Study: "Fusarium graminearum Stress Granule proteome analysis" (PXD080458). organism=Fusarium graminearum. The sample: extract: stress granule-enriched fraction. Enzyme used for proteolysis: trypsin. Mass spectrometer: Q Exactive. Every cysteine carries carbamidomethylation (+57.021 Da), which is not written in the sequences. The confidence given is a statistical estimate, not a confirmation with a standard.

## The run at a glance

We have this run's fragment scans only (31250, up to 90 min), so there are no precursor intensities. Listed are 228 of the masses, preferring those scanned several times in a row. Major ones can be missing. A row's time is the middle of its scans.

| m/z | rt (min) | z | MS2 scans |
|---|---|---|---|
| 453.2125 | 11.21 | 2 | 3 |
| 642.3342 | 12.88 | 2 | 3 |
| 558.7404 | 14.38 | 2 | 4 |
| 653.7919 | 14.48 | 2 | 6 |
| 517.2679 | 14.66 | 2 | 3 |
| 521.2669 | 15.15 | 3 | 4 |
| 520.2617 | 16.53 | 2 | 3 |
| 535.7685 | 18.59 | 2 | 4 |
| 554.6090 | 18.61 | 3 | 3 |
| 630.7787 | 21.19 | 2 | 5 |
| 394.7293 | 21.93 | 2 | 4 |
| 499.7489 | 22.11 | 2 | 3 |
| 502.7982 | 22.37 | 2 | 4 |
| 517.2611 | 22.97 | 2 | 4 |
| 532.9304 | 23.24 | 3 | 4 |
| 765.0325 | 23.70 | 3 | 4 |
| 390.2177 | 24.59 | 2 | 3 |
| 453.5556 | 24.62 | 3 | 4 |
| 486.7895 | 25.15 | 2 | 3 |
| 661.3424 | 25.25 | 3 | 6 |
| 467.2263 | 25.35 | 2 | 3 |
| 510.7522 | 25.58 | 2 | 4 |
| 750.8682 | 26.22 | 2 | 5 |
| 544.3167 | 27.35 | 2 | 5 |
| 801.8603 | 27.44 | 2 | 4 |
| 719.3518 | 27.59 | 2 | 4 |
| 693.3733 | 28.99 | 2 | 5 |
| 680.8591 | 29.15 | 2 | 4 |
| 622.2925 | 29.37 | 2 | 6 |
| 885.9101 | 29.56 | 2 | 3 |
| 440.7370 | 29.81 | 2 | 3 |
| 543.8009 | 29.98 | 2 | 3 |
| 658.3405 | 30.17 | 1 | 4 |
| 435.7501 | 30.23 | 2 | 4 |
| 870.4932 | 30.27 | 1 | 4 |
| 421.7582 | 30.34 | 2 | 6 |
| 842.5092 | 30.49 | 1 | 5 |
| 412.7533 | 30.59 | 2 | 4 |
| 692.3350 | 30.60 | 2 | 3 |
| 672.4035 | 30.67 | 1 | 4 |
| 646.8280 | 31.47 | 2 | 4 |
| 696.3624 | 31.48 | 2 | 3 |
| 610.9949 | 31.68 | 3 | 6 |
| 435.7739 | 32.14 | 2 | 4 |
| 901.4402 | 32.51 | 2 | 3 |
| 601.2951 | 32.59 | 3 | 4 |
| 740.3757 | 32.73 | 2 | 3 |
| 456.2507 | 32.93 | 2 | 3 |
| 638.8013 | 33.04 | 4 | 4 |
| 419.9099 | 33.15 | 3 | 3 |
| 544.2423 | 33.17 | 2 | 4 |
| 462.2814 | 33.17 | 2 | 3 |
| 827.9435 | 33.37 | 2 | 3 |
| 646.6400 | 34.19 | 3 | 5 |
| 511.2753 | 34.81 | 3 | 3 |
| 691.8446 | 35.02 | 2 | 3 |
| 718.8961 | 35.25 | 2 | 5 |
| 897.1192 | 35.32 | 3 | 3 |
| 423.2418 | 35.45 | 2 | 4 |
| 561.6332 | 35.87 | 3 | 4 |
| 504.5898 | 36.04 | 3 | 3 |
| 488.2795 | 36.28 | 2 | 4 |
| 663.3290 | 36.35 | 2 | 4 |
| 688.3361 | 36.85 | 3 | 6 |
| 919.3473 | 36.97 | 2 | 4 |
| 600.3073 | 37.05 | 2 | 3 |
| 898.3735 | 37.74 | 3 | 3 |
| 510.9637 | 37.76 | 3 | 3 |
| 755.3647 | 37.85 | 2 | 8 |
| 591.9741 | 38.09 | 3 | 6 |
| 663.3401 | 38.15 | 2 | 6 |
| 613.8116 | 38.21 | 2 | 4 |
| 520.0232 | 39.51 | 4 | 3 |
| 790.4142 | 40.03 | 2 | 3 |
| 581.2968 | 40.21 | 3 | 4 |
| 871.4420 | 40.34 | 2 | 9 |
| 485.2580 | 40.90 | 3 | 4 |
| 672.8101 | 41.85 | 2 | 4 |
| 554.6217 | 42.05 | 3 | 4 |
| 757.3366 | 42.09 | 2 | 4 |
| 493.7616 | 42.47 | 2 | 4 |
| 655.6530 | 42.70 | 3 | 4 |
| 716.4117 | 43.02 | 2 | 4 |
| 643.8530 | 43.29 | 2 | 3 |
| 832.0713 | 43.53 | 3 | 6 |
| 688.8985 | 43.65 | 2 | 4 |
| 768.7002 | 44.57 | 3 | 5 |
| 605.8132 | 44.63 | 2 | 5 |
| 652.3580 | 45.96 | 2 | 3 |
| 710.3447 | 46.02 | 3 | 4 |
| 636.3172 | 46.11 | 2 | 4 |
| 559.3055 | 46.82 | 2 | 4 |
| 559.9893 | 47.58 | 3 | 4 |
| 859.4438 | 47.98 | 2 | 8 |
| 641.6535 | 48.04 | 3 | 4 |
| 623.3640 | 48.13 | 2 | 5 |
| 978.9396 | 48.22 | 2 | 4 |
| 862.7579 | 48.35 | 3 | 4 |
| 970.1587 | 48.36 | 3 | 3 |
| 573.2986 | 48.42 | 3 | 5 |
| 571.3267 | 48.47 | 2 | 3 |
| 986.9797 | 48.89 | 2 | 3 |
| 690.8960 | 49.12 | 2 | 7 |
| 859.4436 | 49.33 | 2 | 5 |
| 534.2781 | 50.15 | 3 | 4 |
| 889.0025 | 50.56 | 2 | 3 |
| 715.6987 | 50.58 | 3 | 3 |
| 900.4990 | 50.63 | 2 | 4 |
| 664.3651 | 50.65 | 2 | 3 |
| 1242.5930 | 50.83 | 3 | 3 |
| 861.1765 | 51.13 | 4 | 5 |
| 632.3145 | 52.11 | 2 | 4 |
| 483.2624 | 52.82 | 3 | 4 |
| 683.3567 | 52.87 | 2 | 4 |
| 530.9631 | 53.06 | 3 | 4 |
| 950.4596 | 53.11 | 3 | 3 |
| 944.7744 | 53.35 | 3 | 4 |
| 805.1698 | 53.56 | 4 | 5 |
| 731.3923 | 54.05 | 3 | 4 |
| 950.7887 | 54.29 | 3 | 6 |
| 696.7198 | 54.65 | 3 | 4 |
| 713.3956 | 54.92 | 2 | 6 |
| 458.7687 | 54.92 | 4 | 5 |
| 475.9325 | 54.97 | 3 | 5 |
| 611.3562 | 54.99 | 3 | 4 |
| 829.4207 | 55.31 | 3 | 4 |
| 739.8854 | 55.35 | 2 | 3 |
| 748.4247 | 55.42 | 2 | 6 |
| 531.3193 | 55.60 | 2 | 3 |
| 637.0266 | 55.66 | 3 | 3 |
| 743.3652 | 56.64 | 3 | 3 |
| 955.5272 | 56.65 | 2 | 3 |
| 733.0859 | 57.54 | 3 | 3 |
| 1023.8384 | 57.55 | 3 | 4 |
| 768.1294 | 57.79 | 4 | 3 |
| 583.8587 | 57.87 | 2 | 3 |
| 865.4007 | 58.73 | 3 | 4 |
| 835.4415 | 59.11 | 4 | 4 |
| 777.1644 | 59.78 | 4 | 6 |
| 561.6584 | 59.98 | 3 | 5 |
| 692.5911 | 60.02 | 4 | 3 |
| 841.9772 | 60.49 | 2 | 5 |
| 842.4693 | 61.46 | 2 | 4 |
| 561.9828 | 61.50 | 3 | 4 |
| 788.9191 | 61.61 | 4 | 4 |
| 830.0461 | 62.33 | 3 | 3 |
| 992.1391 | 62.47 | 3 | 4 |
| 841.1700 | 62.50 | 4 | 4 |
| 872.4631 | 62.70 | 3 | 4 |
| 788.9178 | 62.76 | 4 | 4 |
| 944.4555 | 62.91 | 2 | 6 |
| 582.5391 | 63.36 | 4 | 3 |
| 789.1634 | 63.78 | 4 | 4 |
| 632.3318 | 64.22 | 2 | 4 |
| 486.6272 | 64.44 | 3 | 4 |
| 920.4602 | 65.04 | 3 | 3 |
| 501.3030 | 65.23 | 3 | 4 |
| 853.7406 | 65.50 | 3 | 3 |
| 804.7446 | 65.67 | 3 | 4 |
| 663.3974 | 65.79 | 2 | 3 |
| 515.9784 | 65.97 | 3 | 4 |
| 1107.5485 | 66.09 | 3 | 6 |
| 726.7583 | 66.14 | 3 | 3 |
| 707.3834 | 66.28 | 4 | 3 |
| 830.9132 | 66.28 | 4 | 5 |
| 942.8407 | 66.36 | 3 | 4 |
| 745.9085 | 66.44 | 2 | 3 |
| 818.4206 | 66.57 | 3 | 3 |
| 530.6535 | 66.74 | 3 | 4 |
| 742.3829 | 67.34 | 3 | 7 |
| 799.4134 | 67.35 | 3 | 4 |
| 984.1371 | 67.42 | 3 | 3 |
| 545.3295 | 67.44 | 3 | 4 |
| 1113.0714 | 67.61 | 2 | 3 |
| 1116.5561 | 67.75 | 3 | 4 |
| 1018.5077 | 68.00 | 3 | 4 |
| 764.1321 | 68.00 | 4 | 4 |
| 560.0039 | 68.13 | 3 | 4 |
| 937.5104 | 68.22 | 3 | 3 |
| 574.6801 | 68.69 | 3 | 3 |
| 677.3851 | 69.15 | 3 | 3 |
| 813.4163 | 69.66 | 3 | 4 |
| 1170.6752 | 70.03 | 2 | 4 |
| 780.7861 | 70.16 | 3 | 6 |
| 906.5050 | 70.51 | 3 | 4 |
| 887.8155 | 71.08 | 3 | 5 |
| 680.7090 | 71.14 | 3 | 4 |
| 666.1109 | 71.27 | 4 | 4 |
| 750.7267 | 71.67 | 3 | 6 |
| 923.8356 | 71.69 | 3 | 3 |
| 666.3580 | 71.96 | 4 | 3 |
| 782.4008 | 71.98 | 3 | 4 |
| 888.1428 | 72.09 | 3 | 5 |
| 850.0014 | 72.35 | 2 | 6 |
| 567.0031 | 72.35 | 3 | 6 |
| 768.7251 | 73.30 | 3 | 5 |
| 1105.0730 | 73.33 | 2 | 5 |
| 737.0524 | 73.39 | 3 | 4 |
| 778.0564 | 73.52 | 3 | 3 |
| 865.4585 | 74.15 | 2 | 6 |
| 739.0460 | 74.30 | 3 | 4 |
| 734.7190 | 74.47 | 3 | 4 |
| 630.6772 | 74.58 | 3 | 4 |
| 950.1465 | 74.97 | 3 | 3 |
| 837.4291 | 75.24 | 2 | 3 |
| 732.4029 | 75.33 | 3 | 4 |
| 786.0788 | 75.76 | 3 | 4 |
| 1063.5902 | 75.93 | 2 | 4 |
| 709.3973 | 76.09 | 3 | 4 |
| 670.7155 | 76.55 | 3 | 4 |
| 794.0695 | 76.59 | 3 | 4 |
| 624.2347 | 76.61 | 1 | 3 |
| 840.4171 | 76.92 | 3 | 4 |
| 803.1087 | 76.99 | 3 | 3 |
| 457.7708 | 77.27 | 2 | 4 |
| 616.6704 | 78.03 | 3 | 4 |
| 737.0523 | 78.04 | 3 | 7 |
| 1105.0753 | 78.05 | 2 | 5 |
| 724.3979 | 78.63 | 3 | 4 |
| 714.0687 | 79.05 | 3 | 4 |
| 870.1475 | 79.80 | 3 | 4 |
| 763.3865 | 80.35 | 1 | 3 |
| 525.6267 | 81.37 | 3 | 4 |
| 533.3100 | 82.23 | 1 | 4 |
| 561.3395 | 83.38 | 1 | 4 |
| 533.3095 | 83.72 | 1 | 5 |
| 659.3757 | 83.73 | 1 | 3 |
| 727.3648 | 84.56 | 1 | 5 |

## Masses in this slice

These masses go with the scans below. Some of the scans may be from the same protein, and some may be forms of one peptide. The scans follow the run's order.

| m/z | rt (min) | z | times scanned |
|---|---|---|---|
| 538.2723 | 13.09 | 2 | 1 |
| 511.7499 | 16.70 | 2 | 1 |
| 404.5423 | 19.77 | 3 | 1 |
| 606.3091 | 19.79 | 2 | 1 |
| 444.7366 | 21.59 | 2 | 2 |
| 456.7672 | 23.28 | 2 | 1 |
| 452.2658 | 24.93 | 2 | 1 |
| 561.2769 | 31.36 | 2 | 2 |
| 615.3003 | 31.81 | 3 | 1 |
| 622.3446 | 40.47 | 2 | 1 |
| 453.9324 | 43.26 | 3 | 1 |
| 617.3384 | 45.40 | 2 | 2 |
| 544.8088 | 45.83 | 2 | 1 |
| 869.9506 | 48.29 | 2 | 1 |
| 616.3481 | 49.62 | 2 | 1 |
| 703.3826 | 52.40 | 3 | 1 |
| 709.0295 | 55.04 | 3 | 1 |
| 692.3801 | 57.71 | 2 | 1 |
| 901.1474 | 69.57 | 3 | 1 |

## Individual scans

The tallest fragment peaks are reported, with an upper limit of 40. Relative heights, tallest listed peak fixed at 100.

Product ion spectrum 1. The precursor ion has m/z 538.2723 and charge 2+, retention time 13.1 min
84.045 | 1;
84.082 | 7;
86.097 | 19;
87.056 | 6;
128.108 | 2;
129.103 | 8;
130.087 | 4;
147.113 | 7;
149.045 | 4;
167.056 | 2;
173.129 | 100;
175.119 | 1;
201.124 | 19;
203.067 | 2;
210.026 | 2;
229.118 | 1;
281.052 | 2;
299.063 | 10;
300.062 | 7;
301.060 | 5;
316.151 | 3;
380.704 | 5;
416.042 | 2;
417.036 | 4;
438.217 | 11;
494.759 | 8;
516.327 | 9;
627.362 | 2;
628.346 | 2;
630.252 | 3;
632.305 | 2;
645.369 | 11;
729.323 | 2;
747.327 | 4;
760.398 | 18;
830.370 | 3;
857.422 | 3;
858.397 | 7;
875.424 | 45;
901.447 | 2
Peptide: SLDDENRVK (prob. 99%)
Explained peaks: imm(E-H2O) at 84.045; imm(K-NH3) at 84.082; imm(L/I) at 86.097; imm(N) at 87.056; y1-H2O at 129.103; y1-NH3 at 130.087; y1 at 147.113; a2 at 173.129; b2 at 201.124; int. LD at 229.118; b3 at 316.151; y6²⁺ at 380.704; y7²⁺ at 438.217; y8²⁺ at 494.759; y4 at 516.327; y5-H2O at 627.362; y5-NH3 at 628.346; y5 at 645.369; y6 at 760.398; b7 at 830.370; y7-H2O at 857.422; y7-NH3 at 858.397; y7 at 875.424

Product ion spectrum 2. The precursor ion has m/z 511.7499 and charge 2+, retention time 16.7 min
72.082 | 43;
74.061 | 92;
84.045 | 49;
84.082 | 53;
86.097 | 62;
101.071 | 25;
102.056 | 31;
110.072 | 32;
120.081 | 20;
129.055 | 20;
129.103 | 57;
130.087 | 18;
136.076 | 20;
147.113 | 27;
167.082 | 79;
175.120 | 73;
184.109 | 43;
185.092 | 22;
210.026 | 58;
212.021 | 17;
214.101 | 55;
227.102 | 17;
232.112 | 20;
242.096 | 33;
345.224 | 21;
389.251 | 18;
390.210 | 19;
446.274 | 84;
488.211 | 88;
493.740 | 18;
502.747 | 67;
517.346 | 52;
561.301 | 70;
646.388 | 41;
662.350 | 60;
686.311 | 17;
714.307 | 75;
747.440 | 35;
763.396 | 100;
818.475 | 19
Peptide: QMTTDTAVR (prob. 99%)
Explained peaks: imm(V) at 72.082; imm(T) at 74.061; imm(Q-NH3) at 84.045; a1 at 101.071; y1 at 175.120; a2 at 232.112; b2-H2O at 242.096; y3 at 345.224; y4 at 446.274; parent-H2O²⁺ at 502.747; y5 at 561.301; y6 at 662.350; y7 at 763.396
Looks chimeric with: DRDTPEATETLRK (3+), giving y1 at 147.113; b4 at 488.211; y4 at 517.346; y5 at 646.388; b6 at 714.307; y6 at 747.440; y7 at 818.475

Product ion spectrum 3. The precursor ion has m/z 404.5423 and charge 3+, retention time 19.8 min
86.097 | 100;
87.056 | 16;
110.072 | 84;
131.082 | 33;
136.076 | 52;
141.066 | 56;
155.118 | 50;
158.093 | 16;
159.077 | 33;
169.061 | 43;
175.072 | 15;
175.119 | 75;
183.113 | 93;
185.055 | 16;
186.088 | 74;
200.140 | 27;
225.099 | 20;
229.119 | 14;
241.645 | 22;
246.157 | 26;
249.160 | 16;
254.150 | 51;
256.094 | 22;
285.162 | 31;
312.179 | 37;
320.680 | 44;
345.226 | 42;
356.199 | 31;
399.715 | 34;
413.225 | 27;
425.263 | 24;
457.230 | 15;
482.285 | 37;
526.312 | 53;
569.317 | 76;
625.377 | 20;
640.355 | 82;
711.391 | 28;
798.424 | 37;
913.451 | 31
Peptide: ANLDSAASHVAR (prob. 99%)
Explained peaks: imm(L/I) at 86.097; imm(N) at 87.056; imm(H) at 110.072; int. SA-CO at 131.082; int. SA-H2O at 141.066; a2 at 158.093; int. SA at 159.077; b2-NH3 at 169.061; y1 at 175.119; b2 at 186.088; int. SH at 225.099; int. LD at 229.119; y4²⁺ at 241.645; y2 at 246.157; y5²⁺ at 285.162; y6²⁺ at 320.680; y3 at 345.226; y7²⁺ at 356.199; y8²⁺ at 399.715; y9²⁺ at 457.230; y4 at 482.285; y5 at 569.317; y6 at 640.355; y7 at 711.391; y8 at 798.424; y9 at 913.451

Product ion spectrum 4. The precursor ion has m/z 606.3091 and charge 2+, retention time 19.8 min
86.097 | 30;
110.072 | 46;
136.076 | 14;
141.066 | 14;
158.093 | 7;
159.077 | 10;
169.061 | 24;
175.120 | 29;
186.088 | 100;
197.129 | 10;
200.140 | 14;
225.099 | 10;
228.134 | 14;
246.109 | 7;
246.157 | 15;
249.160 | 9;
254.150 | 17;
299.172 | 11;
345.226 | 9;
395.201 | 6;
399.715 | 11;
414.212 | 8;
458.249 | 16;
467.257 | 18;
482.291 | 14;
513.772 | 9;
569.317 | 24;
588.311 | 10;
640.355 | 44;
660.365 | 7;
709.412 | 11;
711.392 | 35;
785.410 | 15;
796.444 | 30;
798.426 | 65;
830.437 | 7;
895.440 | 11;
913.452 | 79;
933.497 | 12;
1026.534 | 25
Same neutral mass as scan 3, at another charge and at about the same time. Recurring here: that scan's y2, y3, y5, y6, y7, y8, y8²⁺ and y9.
Peptide: ANLDSAASHVAR (prob. 99%)
Explained peaks: imm(L/I) at 86.097; imm(H) at 110.072; int. SA-H2O at 141.066; a2 at 158.093; int. SA at 159.077; b2-NH3 at 169.061; y1 at 175.120; b2 at 186.088; int. NL-CO at 200.140; int. SH at 225.099; int. NL at 228.134; y2 at 246.157; b3 at 299.172; y3 at 345.226; y8²⁺ at 399.715; y10²⁺ at 513.772; y5 at 569.317; y6 at 640.355; y7 at 711.392; y8 at 798.426; y9-H2O at 895.440; y9 at 913.452; y10 at 1026.534

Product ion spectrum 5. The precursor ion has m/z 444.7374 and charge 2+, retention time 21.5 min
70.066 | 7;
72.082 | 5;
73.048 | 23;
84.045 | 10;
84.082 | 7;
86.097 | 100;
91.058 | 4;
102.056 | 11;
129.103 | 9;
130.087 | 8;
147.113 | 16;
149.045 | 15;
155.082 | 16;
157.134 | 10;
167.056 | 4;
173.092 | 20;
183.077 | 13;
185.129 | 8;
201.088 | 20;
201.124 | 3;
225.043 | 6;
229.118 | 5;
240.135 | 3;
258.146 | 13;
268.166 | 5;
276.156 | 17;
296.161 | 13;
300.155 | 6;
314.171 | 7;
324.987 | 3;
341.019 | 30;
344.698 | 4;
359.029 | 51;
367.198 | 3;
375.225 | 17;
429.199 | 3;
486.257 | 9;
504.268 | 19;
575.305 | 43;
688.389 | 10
Peptide: EALAEVEK (prob. 99%)
Explained peaks: imm(V) at 72.082; imm(E-H2O) at 84.045; imm(K-NH3) at 84.082; imm(L/I) at 86.097; a1 at 102.056; y1-H2O at 129.103; y1-NH3 at 130.087; y1 at 147.113; int. AL-CO at 157.134; a2 at 173.092; b2-H2O at 183.077; int. AL at 185.129; b2 at 201.088; int. EV-CO at 201.124; int. EV at 229.118; y2-H2O at 258.146; y2 at 276.156; b3-H2O at 296.161; int. AEV at 300.155; b3 at 314.171; y6²⁺ at 344.698; b4-H2O at 367.198; y3 at 375.225; int. AEVE at 429.199; y4-H2O at 486.257; y4 at 504.268; y5 at 575.305; y6 at 688.389

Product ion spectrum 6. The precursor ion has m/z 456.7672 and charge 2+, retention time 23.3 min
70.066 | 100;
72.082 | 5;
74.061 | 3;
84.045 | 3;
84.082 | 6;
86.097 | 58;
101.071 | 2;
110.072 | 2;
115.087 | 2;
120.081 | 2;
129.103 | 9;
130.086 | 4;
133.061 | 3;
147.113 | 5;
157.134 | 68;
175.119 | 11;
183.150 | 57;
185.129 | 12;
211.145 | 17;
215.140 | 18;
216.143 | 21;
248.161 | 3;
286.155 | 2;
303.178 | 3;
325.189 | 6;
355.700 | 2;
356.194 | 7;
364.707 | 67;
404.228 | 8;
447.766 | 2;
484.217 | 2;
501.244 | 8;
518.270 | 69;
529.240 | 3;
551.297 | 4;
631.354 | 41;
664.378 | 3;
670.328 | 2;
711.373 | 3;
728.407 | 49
Peptide: AIPLNTQR (prob. 99%)
Explained peaks: imm(P) at 70.066; imm(T) at 74.061; imm(Q-NH3) at 84.045; imm(L/I) at 86.097; imm(Q) at 101.071; a2 at 157.134; y1 at 175.119; int. IP-CO at 183.150; b2 at 185.129; int. IP at 211.145; y2-NH3 at 286.155; y2 at 303.178; int. PLN at 325.189; y6-H2O²⁺ at 355.700; y6-NH3²⁺ at 356.194; y6²⁺ at 364.707; y3 at 404.228; parent-H2O²⁺ at 447.766; y4-NH3 at 501.244; y4 at 518.270; y5 at 631.354; y6-NH3 at 711.373; y6 at 728.407

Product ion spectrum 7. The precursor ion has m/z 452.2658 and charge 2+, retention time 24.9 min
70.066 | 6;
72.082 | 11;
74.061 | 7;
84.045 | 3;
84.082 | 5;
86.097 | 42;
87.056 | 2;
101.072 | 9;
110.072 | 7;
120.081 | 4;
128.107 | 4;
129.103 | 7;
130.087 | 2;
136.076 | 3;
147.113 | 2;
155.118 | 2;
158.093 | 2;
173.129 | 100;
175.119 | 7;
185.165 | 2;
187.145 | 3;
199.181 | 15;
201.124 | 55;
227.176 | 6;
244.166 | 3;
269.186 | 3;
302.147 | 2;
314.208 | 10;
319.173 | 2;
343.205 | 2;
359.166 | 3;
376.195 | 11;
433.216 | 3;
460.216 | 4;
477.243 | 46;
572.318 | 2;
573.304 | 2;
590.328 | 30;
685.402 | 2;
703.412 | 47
Peptide: TVLITGGSR (prob. 99%)
Explained peaks: imm(V) at 72.082; a1 at 74.061; imm(L/I) at 86.097; y1-NH3 at 158.093; a2 at 173.129; y1 at 175.119; int. LI-CO at 199.181; b2 at 201.124; int. LI at 227.176; y3-NH3 at 302.147; b3 at 314.208; y3 at 319.173; y7-H2O²⁺ at 343.205; y4-NH3 at 359.166; y4 at 376.195; y5-NH3 at 460.216; y5 at 477.243; y6-H2O at 572.318; y6-NH3 at 573.304; y6 at 590.328; y7-H2O at 685.402; y7 at 703.412

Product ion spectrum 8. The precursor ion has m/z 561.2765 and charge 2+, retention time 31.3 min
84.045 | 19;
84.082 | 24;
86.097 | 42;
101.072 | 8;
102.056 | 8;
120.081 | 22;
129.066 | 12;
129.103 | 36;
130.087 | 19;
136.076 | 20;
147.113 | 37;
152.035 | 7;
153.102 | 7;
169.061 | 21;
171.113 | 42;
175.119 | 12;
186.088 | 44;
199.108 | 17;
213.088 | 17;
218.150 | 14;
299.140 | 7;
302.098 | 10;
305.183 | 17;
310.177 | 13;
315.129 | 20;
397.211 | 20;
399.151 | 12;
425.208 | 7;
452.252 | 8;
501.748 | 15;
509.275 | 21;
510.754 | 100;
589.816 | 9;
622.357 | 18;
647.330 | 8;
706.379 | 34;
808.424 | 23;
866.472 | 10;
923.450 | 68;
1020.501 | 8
Peptide: not identified

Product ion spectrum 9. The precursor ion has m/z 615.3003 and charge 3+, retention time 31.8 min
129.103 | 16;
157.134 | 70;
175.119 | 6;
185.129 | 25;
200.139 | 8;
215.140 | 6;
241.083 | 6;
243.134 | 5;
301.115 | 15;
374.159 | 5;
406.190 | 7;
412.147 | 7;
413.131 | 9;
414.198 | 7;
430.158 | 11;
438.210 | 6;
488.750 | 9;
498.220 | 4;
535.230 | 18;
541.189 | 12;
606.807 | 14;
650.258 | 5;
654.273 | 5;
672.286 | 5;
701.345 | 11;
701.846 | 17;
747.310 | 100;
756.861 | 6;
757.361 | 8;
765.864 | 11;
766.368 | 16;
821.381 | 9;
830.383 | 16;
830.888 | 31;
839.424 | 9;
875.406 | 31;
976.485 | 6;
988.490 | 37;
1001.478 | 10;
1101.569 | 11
Peptide: ALEEGDQILKPDECAR (prob. 99%)
Explained peaks: a2 at 157.134; y1 at 175.119; b2 at 185.129; int. LE-CO at 215.140; int. LE at 243.134; int. GDQ at 301.115; y6²⁺ at 374.159; y3 at 406.190; int. GDQI at 414.198; int. EGDQ at 430.158; y7²⁺ at 438.210; y4 at 535.230; y10-NH3²⁺ at 606.807; y5 at 650.258; y12²⁺ at 701.345; y12²⁺ iso1 at 701.846; y6 at 747.310; y13-H2O²⁺ at 756.861; y13-H2O²⁺ iso1 at 757.361; y13²⁺ at 765.864; y13²⁺ iso1 at 766.368; y14-H2O²⁺ at 821.381; y14²⁺ at 830.383; y14²⁺ iso1 at 830.888; y7 at 875.406; y8 at 988.490; y9 at 1101.569

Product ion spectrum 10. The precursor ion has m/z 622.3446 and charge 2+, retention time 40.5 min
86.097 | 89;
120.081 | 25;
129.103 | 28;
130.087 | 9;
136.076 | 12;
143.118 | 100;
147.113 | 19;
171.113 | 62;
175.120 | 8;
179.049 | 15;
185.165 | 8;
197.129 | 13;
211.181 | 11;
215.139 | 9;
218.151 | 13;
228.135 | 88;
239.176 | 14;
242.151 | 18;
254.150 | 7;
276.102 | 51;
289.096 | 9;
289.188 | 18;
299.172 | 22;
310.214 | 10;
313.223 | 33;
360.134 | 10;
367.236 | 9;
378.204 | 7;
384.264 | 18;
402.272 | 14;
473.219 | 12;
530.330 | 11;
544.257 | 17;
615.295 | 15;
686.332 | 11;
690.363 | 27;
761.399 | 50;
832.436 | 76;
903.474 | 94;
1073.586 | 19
Peptide: GLGLAAACQLAAK (prob. 99%)
Explained peaks: imm(L/I) at 86.097; y1-H2O at 129.103; y1-NH3 at 130.087; a2 at 143.118; y1 at 147.113; b2 at 171.113; y2 at 218.151; b3 at 228.135; int. QL at 242.151; int. CQ at 289.096; y3 at 289.188; int. ACQ at 360.134; y4-H2O at 384.264; y4 at 402.272; int. ACQL at 473.219; y5 at 530.330; y6 at 690.363; y7 at 761.399; y8 at 832.436; y9 at 903.474; y11 at 1073.586

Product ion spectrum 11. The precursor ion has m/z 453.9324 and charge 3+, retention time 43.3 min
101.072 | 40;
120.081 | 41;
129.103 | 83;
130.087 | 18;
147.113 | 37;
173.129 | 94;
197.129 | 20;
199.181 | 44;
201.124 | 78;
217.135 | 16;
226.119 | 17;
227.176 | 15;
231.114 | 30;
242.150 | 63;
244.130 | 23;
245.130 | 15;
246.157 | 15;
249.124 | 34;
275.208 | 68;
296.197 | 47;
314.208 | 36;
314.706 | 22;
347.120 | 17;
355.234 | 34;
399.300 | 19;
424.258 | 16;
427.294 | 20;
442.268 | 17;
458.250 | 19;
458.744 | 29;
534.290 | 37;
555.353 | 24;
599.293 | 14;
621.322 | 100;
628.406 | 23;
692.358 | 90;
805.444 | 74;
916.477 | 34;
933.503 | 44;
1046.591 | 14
Peptide: LSLIQLASGSDKK (prob. 99%)
Explained peaks: imm(Q) at 101.072; y1-H2O at 129.103; y1-NH3 at 130.087; y1 at 147.113; a2 at 173.129; int. LI-CO at 199.181; b2 at 201.124; int. LI at 227.176; int. IQ at 242.150; int. DK at 244.130; y2 at 275.208; b3-H2O at 296.197; b3 at 314.208; int. SGSD at 347.120; int. LIQ at 355.234; a4 at 399.300; b4 at 427.294; int. SLIQ at 442.268; y9-H2O²⁺ at 458.250; y9-NH3²⁺ at 458.744; y5 at 534.290; b5 at 555.353; y6 at 621.322; y7 at 692.358; y8 at 805.444; y9-NH3 at 916.477; y9 at 933.503; y10 at 1046.591

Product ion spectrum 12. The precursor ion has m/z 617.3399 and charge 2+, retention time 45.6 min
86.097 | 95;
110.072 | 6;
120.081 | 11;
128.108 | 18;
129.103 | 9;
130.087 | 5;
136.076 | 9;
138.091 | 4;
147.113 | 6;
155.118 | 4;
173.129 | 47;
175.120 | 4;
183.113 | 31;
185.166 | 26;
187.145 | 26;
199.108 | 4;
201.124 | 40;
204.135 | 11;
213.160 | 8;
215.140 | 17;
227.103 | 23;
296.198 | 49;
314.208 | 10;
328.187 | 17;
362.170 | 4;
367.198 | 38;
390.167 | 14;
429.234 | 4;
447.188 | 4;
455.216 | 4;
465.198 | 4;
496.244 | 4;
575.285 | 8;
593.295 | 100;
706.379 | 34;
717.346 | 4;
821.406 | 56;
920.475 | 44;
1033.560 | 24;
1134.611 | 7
Peptide: VTLVDLPEYGK (prob. 99%)
Explained peaks: imm(L/I) at 86.097; y1-H2O at 129.103; y1-NH3 at 130.087; imm(Y) at 136.076; y1 at 147.113; a2 at 173.129; b2-H2O at 183.113; int. LV-CO at 185.166; int. TL-CO at 187.145; int. PE-CO at 199.108; b2 at 201.124; y2 at 204.135; int. LV at 213.160; int. TL at 215.140; int. PE at 227.103; b3-H2O at 296.198; b3 at 314.208; int. LVD at 328.187; y3 at 367.198; int. PEY at 390.167; int. TLVD at 429.234; int. PEYG at 447.188; int. DLPE at 455.216; y4 at 496.244; y5-H2O at 575.285; y5 at 593.295; y6 at 706.379; y7 at 821.406; y8 at 920.475; y9 at 1033.560; y10 at 1134.611

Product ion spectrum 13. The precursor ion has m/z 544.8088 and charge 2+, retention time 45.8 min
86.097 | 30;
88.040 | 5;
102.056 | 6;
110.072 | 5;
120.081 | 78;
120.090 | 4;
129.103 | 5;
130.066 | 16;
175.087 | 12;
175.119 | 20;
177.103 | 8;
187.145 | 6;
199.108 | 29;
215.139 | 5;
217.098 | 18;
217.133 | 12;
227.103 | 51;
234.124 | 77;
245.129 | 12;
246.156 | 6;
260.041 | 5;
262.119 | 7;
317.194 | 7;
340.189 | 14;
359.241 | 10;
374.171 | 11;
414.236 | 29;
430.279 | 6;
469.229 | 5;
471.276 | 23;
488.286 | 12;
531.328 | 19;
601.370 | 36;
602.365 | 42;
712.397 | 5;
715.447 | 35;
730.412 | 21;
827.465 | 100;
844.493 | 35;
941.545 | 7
Peptide: FPELATIAAR (prob. 99%)
Explained peaks: imm(L/I) at 86.097; imm(E) at 102.056; imm(F) at 120.081; y1 at 175.119; int. TI-CO at 187.145; int. PE-CO at 199.108; int. TI at 215.139; a2 at 217.133; int. PE at 227.103; b2 at 245.129; y2 at 246.156; y3 at 317.194; int. PEL at 340.189; b3 at 374.171; y8-NH3²⁺ at 414.236; y4 at 430.279; y9²⁺ at 471.276; y5 at 531.328; y6 at 602.365; y7 at 715.447; y8-NH3 at 827.465; y8 at 844.493; y9 at 941.545

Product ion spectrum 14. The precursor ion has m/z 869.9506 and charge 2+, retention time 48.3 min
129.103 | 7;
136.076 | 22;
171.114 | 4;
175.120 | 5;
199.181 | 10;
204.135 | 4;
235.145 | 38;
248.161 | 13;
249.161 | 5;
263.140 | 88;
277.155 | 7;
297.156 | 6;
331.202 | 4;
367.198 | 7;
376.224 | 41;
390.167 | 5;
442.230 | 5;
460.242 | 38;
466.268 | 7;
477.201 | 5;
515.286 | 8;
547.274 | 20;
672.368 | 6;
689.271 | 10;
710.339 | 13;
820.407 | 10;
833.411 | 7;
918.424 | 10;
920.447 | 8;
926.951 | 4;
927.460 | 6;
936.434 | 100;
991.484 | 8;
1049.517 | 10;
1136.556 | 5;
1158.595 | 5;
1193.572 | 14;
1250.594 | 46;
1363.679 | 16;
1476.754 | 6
Peptide: VYLIGGSIPEYSPDTK (prob. 99%)
Explained peaks: y1-H2O at 129.103; imm(Y) at 136.076; int. IG at 171.114; a2 at 235.145; y2 at 248.161; int. YL-CO at 249.161; b2 at 263.140; int. YL at 277.155; b3 at 376.224; int. PEY at 390.167; y4-H2O at 442.230; y4 at 460.242; int. PEYS at 477.201; y5 at 547.274; b7-H2O at 672.368; y6 at 710.339; y8-H2O at 918.424; y8 at 936.434; y9 at 1049.517; y10 at 1136.556; y11 at 1193.572; y12 at 1250.594; y13 at 1363.679; y14 at 1476.754

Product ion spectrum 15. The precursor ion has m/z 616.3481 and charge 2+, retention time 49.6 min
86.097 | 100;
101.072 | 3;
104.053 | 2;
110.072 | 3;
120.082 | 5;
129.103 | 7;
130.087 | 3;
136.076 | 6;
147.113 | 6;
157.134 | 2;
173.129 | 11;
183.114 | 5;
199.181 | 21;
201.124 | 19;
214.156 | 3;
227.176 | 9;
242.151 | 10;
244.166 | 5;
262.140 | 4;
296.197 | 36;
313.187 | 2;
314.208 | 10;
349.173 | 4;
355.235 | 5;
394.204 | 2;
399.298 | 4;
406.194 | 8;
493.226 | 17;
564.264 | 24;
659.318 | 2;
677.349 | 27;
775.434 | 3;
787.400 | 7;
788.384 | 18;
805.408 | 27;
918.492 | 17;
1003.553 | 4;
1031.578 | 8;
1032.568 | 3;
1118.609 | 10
Compared with scan 11, this peptide measures about 128.09 Da lighter. Shared peaks include that scan's b2, b3 and y1. Shifted by that mass: scan 11's y5 to 406.194 (y4 here), y6 to 493.226 (y5 here), y7 to 564.264 (y6 here), y8 to 677.349 (y7 here), y9 to 805.408 (y8 here).
Peptide: LSLIQLASGSDK (prob. 99%)
Explained peaks: imm(L/I) at 86.097; imm(Q) at 101.072; y1-H2O at 129.103; y1-NH3 at 130.087; y1 at 147.113; a2 at 173.129; b2-H2O at 183.114; int. LI-CO at 199.181; b2 at 201.124; int. IQ-CO at 214.156; int. LI at 227.176; int. IQ at 242.151; y2 at 262.140; b3-H2O at 296.197; int. QLA at 313.187; b3 at 314.208; y3 at 349.173; int. LIQ at 355.235; y8-H2O²⁺ at 394.204; y4 at 406.194; y5 at 493.226; y6 at 564.264; y7 at 677.349; y8-H2O at 787.400; y8-NH3 at 788.384; y8 at 805.408; y9 at 918.492; y10 at 1031.578; y11 at 1118.609

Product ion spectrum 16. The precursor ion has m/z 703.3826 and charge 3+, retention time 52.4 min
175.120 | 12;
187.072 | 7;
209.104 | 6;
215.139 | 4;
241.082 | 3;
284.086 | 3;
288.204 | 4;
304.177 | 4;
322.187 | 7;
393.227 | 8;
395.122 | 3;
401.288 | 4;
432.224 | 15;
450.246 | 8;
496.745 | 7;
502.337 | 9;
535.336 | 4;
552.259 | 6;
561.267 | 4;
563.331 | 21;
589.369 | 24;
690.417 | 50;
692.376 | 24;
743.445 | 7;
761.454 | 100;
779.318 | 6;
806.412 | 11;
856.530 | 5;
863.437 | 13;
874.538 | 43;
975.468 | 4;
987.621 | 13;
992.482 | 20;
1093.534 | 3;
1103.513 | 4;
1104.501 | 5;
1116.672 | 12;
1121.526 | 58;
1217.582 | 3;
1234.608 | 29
Peptide: HAIAGLENGEELIATSTIIR (prob. 99%)
Explained peaks: y1 at 175.120; int. GE at 187.072; b2 at 209.104; int. TI at 215.139; y2 at 288.204; b3-H2O at 304.177; b3 at 322.187; b4 at 393.227; y3 at 401.288; b9²⁺ at 432.224; b5 at 450.246; b10²⁺ at 496.745; y4 at 502.337; a6 at 535.336; b11-H2O²⁺ at 552.259; b11²⁺ at 561.267; b6 at 563.331; y5 at 589.369; y6 at 690.417; b7 at 692.376; y7-H2O at 743.445; y7 at 761.454; b8 at 806.412; y8-H2O at 856.530; b9 at 863.437; y8 at 874.538; y9 at 987.621; b10 at 992.482; a11 at 1093.534; b11-H2O at 1103.513; b11-NH3 at 1104.501; y10 at 1116.672; b11 at 1121.526; b12-NH3 at 1217.582; b12 at 1234.608

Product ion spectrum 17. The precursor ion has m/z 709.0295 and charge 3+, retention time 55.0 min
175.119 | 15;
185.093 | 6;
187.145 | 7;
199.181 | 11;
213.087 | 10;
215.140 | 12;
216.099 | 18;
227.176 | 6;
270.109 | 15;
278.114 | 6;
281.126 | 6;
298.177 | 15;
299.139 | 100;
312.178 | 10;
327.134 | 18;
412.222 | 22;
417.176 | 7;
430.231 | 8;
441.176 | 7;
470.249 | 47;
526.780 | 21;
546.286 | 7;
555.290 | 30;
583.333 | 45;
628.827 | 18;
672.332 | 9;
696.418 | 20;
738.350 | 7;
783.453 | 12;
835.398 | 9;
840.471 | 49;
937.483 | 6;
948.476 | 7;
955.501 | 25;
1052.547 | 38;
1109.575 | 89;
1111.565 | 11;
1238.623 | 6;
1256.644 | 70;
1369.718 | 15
Peptide: YYNTTLIFGPDGSLLGTHR (prob. 99%)
Explained peaks: y1 at 175.119; int. PD-CO at 185.093; int. TL-CO at 187.145; int. LI-CO at 199.181; int. PD at 213.087; int. TL at 215.140; int. NT at 216.099; int. LI at 227.176; int. GPD at 270.109; int. YN at 278.114; a2 at 299.139; y2 at 312.178; b2 at 327.134; y8-NH3²⁺ at 412.222; int. FGPD at 417.176; int. NTTL at 430.231; b3 at 441.176; y4 at 470.249; y10²⁺ at 526.780; y11-H2O²⁺ at 546.286; y11²⁺ at 555.290; y5 at 583.333; y12²⁺ at 628.827; y6 at 696.418; b6-H2O at 738.350; y7 at 783.453; y8 at 840.471; y9-H2O at 937.483; y9 at 955.501; y10 at 1052.547; y11 at 1109.575; y12-H2O at 1238.623; y12 at 1256.644; y13 at 1369.718

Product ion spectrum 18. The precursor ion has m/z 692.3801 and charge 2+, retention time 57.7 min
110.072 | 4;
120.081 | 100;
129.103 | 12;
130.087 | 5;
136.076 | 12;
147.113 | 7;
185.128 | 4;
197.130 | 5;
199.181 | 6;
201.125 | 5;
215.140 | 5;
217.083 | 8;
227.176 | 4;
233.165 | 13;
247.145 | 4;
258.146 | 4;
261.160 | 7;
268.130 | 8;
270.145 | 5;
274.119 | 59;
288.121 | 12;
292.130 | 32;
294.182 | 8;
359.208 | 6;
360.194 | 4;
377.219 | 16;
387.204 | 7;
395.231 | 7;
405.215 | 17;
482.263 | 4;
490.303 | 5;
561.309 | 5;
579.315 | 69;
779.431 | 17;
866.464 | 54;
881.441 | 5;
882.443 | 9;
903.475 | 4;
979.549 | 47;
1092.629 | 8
Peptide: GSFILSSLPSTFK (prob. 99%)
Explained peaks: imm(F) at 120.081; y1-H2O at 129.103; y1-NH3 at 130.087; y1 at 147.113; int. IL-CO at 199.181; int. LS at 201.125; int. IL at 227.176; int. FI-CO at 233.165; int. FI at 261.160; b3-H2O at 274.119; b3 at 292.130; y2 at 294.182; y3-H2O at 377.219; b4-H2O at 387.204; y3 at 395.231; b4 at 405.215; y4 at 482.263; y5-H2O at 561.309; y5 at 579.315; y7 at 779.431; y8 at 866.464; y9 at 979.549; y10 at 1092.629

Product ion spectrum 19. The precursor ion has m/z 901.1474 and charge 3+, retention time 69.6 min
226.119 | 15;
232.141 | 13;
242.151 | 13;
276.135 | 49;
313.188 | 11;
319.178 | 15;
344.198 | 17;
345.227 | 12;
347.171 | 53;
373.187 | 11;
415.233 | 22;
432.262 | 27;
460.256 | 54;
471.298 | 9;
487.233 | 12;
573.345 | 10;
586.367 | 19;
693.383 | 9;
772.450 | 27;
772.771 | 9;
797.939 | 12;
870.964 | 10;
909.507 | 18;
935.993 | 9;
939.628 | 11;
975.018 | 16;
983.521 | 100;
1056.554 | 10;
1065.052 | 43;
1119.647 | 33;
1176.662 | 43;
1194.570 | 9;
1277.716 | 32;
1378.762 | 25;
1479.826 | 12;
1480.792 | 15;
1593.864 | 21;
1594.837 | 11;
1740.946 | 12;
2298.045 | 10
Peptide: GAFALIYPGAFNTTTGPLHWQLLGR (prob. 99%)
Explained peaks: int. PGA at 226.119; y2 at 232.141; int. QL at 242.151; b3 at 276.135; a4 at 319.178; y3 at 345.227; b4 at 347.171; int. PGAF at 373.187; a5 at 432.262; b5 at 460.256; int. PGAFN at 487.233; b6 at 573.345; y5 at 586.367; y6 at 772.450; y15²⁺ at 870.964; y7 at 909.507; y18-NH3²⁺ at 975.018; y18²⁺ at 983.521; y19²⁺ at 1065.052; y9 at 1119.647; y10 at 1176.662; y11 at 1277.716; y12 at 1378.762; y14 at 1593.864

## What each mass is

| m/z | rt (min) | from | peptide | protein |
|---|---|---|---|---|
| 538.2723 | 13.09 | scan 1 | SLDDENRVK | 3-dehydrosphinganine reductase (A0A4E9EN23) |
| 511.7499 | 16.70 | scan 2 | QMTTDTAVR | Uncharacterized protein (A0A2H3G5D5) |
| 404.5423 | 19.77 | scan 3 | ANLDSAASHVAR | CN hydrolase domain-containing protein (A0A2H3FJA6) |
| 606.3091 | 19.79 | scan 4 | ANLDSAASHVAR | CN hydrolase domain-containing protein (A0A2H3FJA6) |
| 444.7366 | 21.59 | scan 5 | EALAEVEK | 3-dehydrosphinganine reductase (A0A4E9EN23) |
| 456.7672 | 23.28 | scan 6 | AIPLNTQR | CN hydrolase domain-containing protein (A0A2H3FJA6) |
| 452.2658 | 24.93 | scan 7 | TVLITGGSR | 3-dehydrosphinganine reductase (A0A4E9EN23) |
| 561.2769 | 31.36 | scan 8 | not assigned | - |
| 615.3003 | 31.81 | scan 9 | ALEEGDQILKPDECAR | 3-dehydrosphinganine reductase (A0A4E9EN23) |
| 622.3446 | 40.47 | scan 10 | GLGLAAACQLAAK | 3-dehydrosphinganine reductase (A0A4E9EN23) |
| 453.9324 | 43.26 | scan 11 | LSLIQLASGSDKK | CN hydrolase domain-containing protein (A0A2H3FJA6) |
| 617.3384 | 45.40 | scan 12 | VTLVDLPEYGK | CN hydrolase domain-containing protein (A0A2H3FJA6) |
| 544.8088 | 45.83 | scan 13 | FPELATIAAR | CN hydrolase domain-containing protein (A0A2H3FJA6) |
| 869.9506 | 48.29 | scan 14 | VYLIGGSIPEYSPDTK | CN hydrolase domain-containing protein (A0A2H3FJA6) |
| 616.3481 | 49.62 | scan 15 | LSLIQLASGSDK | CN hydrolase domain-containing protein (A0A2H3FJA6) |
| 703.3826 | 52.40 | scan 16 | HAIAGLENGEELIATSTIIR | 3-dehydrosphinganine reductase (A0A4E9EN23) |
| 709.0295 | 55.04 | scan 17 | YYNTTLIFGPDGSLLGTHR | CN hydrolase domain-containing protein (A0A2H3FJA6) |
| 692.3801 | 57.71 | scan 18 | GSFILSSLPSTFK | Uncharacterized protein (A0A2H3G5D5) |
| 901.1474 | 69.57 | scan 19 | GAFALIYPGAFNTTTGPLHWQLLGR | CN hydrolase domain-containing protein (A0A2H3FJA6) |

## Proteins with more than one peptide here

- Scans 1, 5, 7, 9, 10 and 16: 6 peptides of 3-dehydrosphinganine reductase (FUG_LOCUS562519, A0A4E9EN23, Gibberella zeae). These scans cover residues 16-37, 53-60, 229-237 and 243-278 of its 335 residues.
- Scans 2 and 18: 2 peptides of Uncharacterized protein (FUG_LOCUS35153, A0A2H3G5D5, Gibberella zeae). These scans cover residues 37-49 and 132-140 of its 207 residues.
- Scans 3, 4, 6, 11, 12, 13, 14, 15, 17 and 19: 9 peptides of CN hydrolase domain-containing protein (FUG_LOCUS35042, A0A2H3FJA6, Gibberella zeae). These scans cover residues 49-73, 129-144, 146-164, 191-201, 212-221, 223-247 and 310-317 of its 335 residues.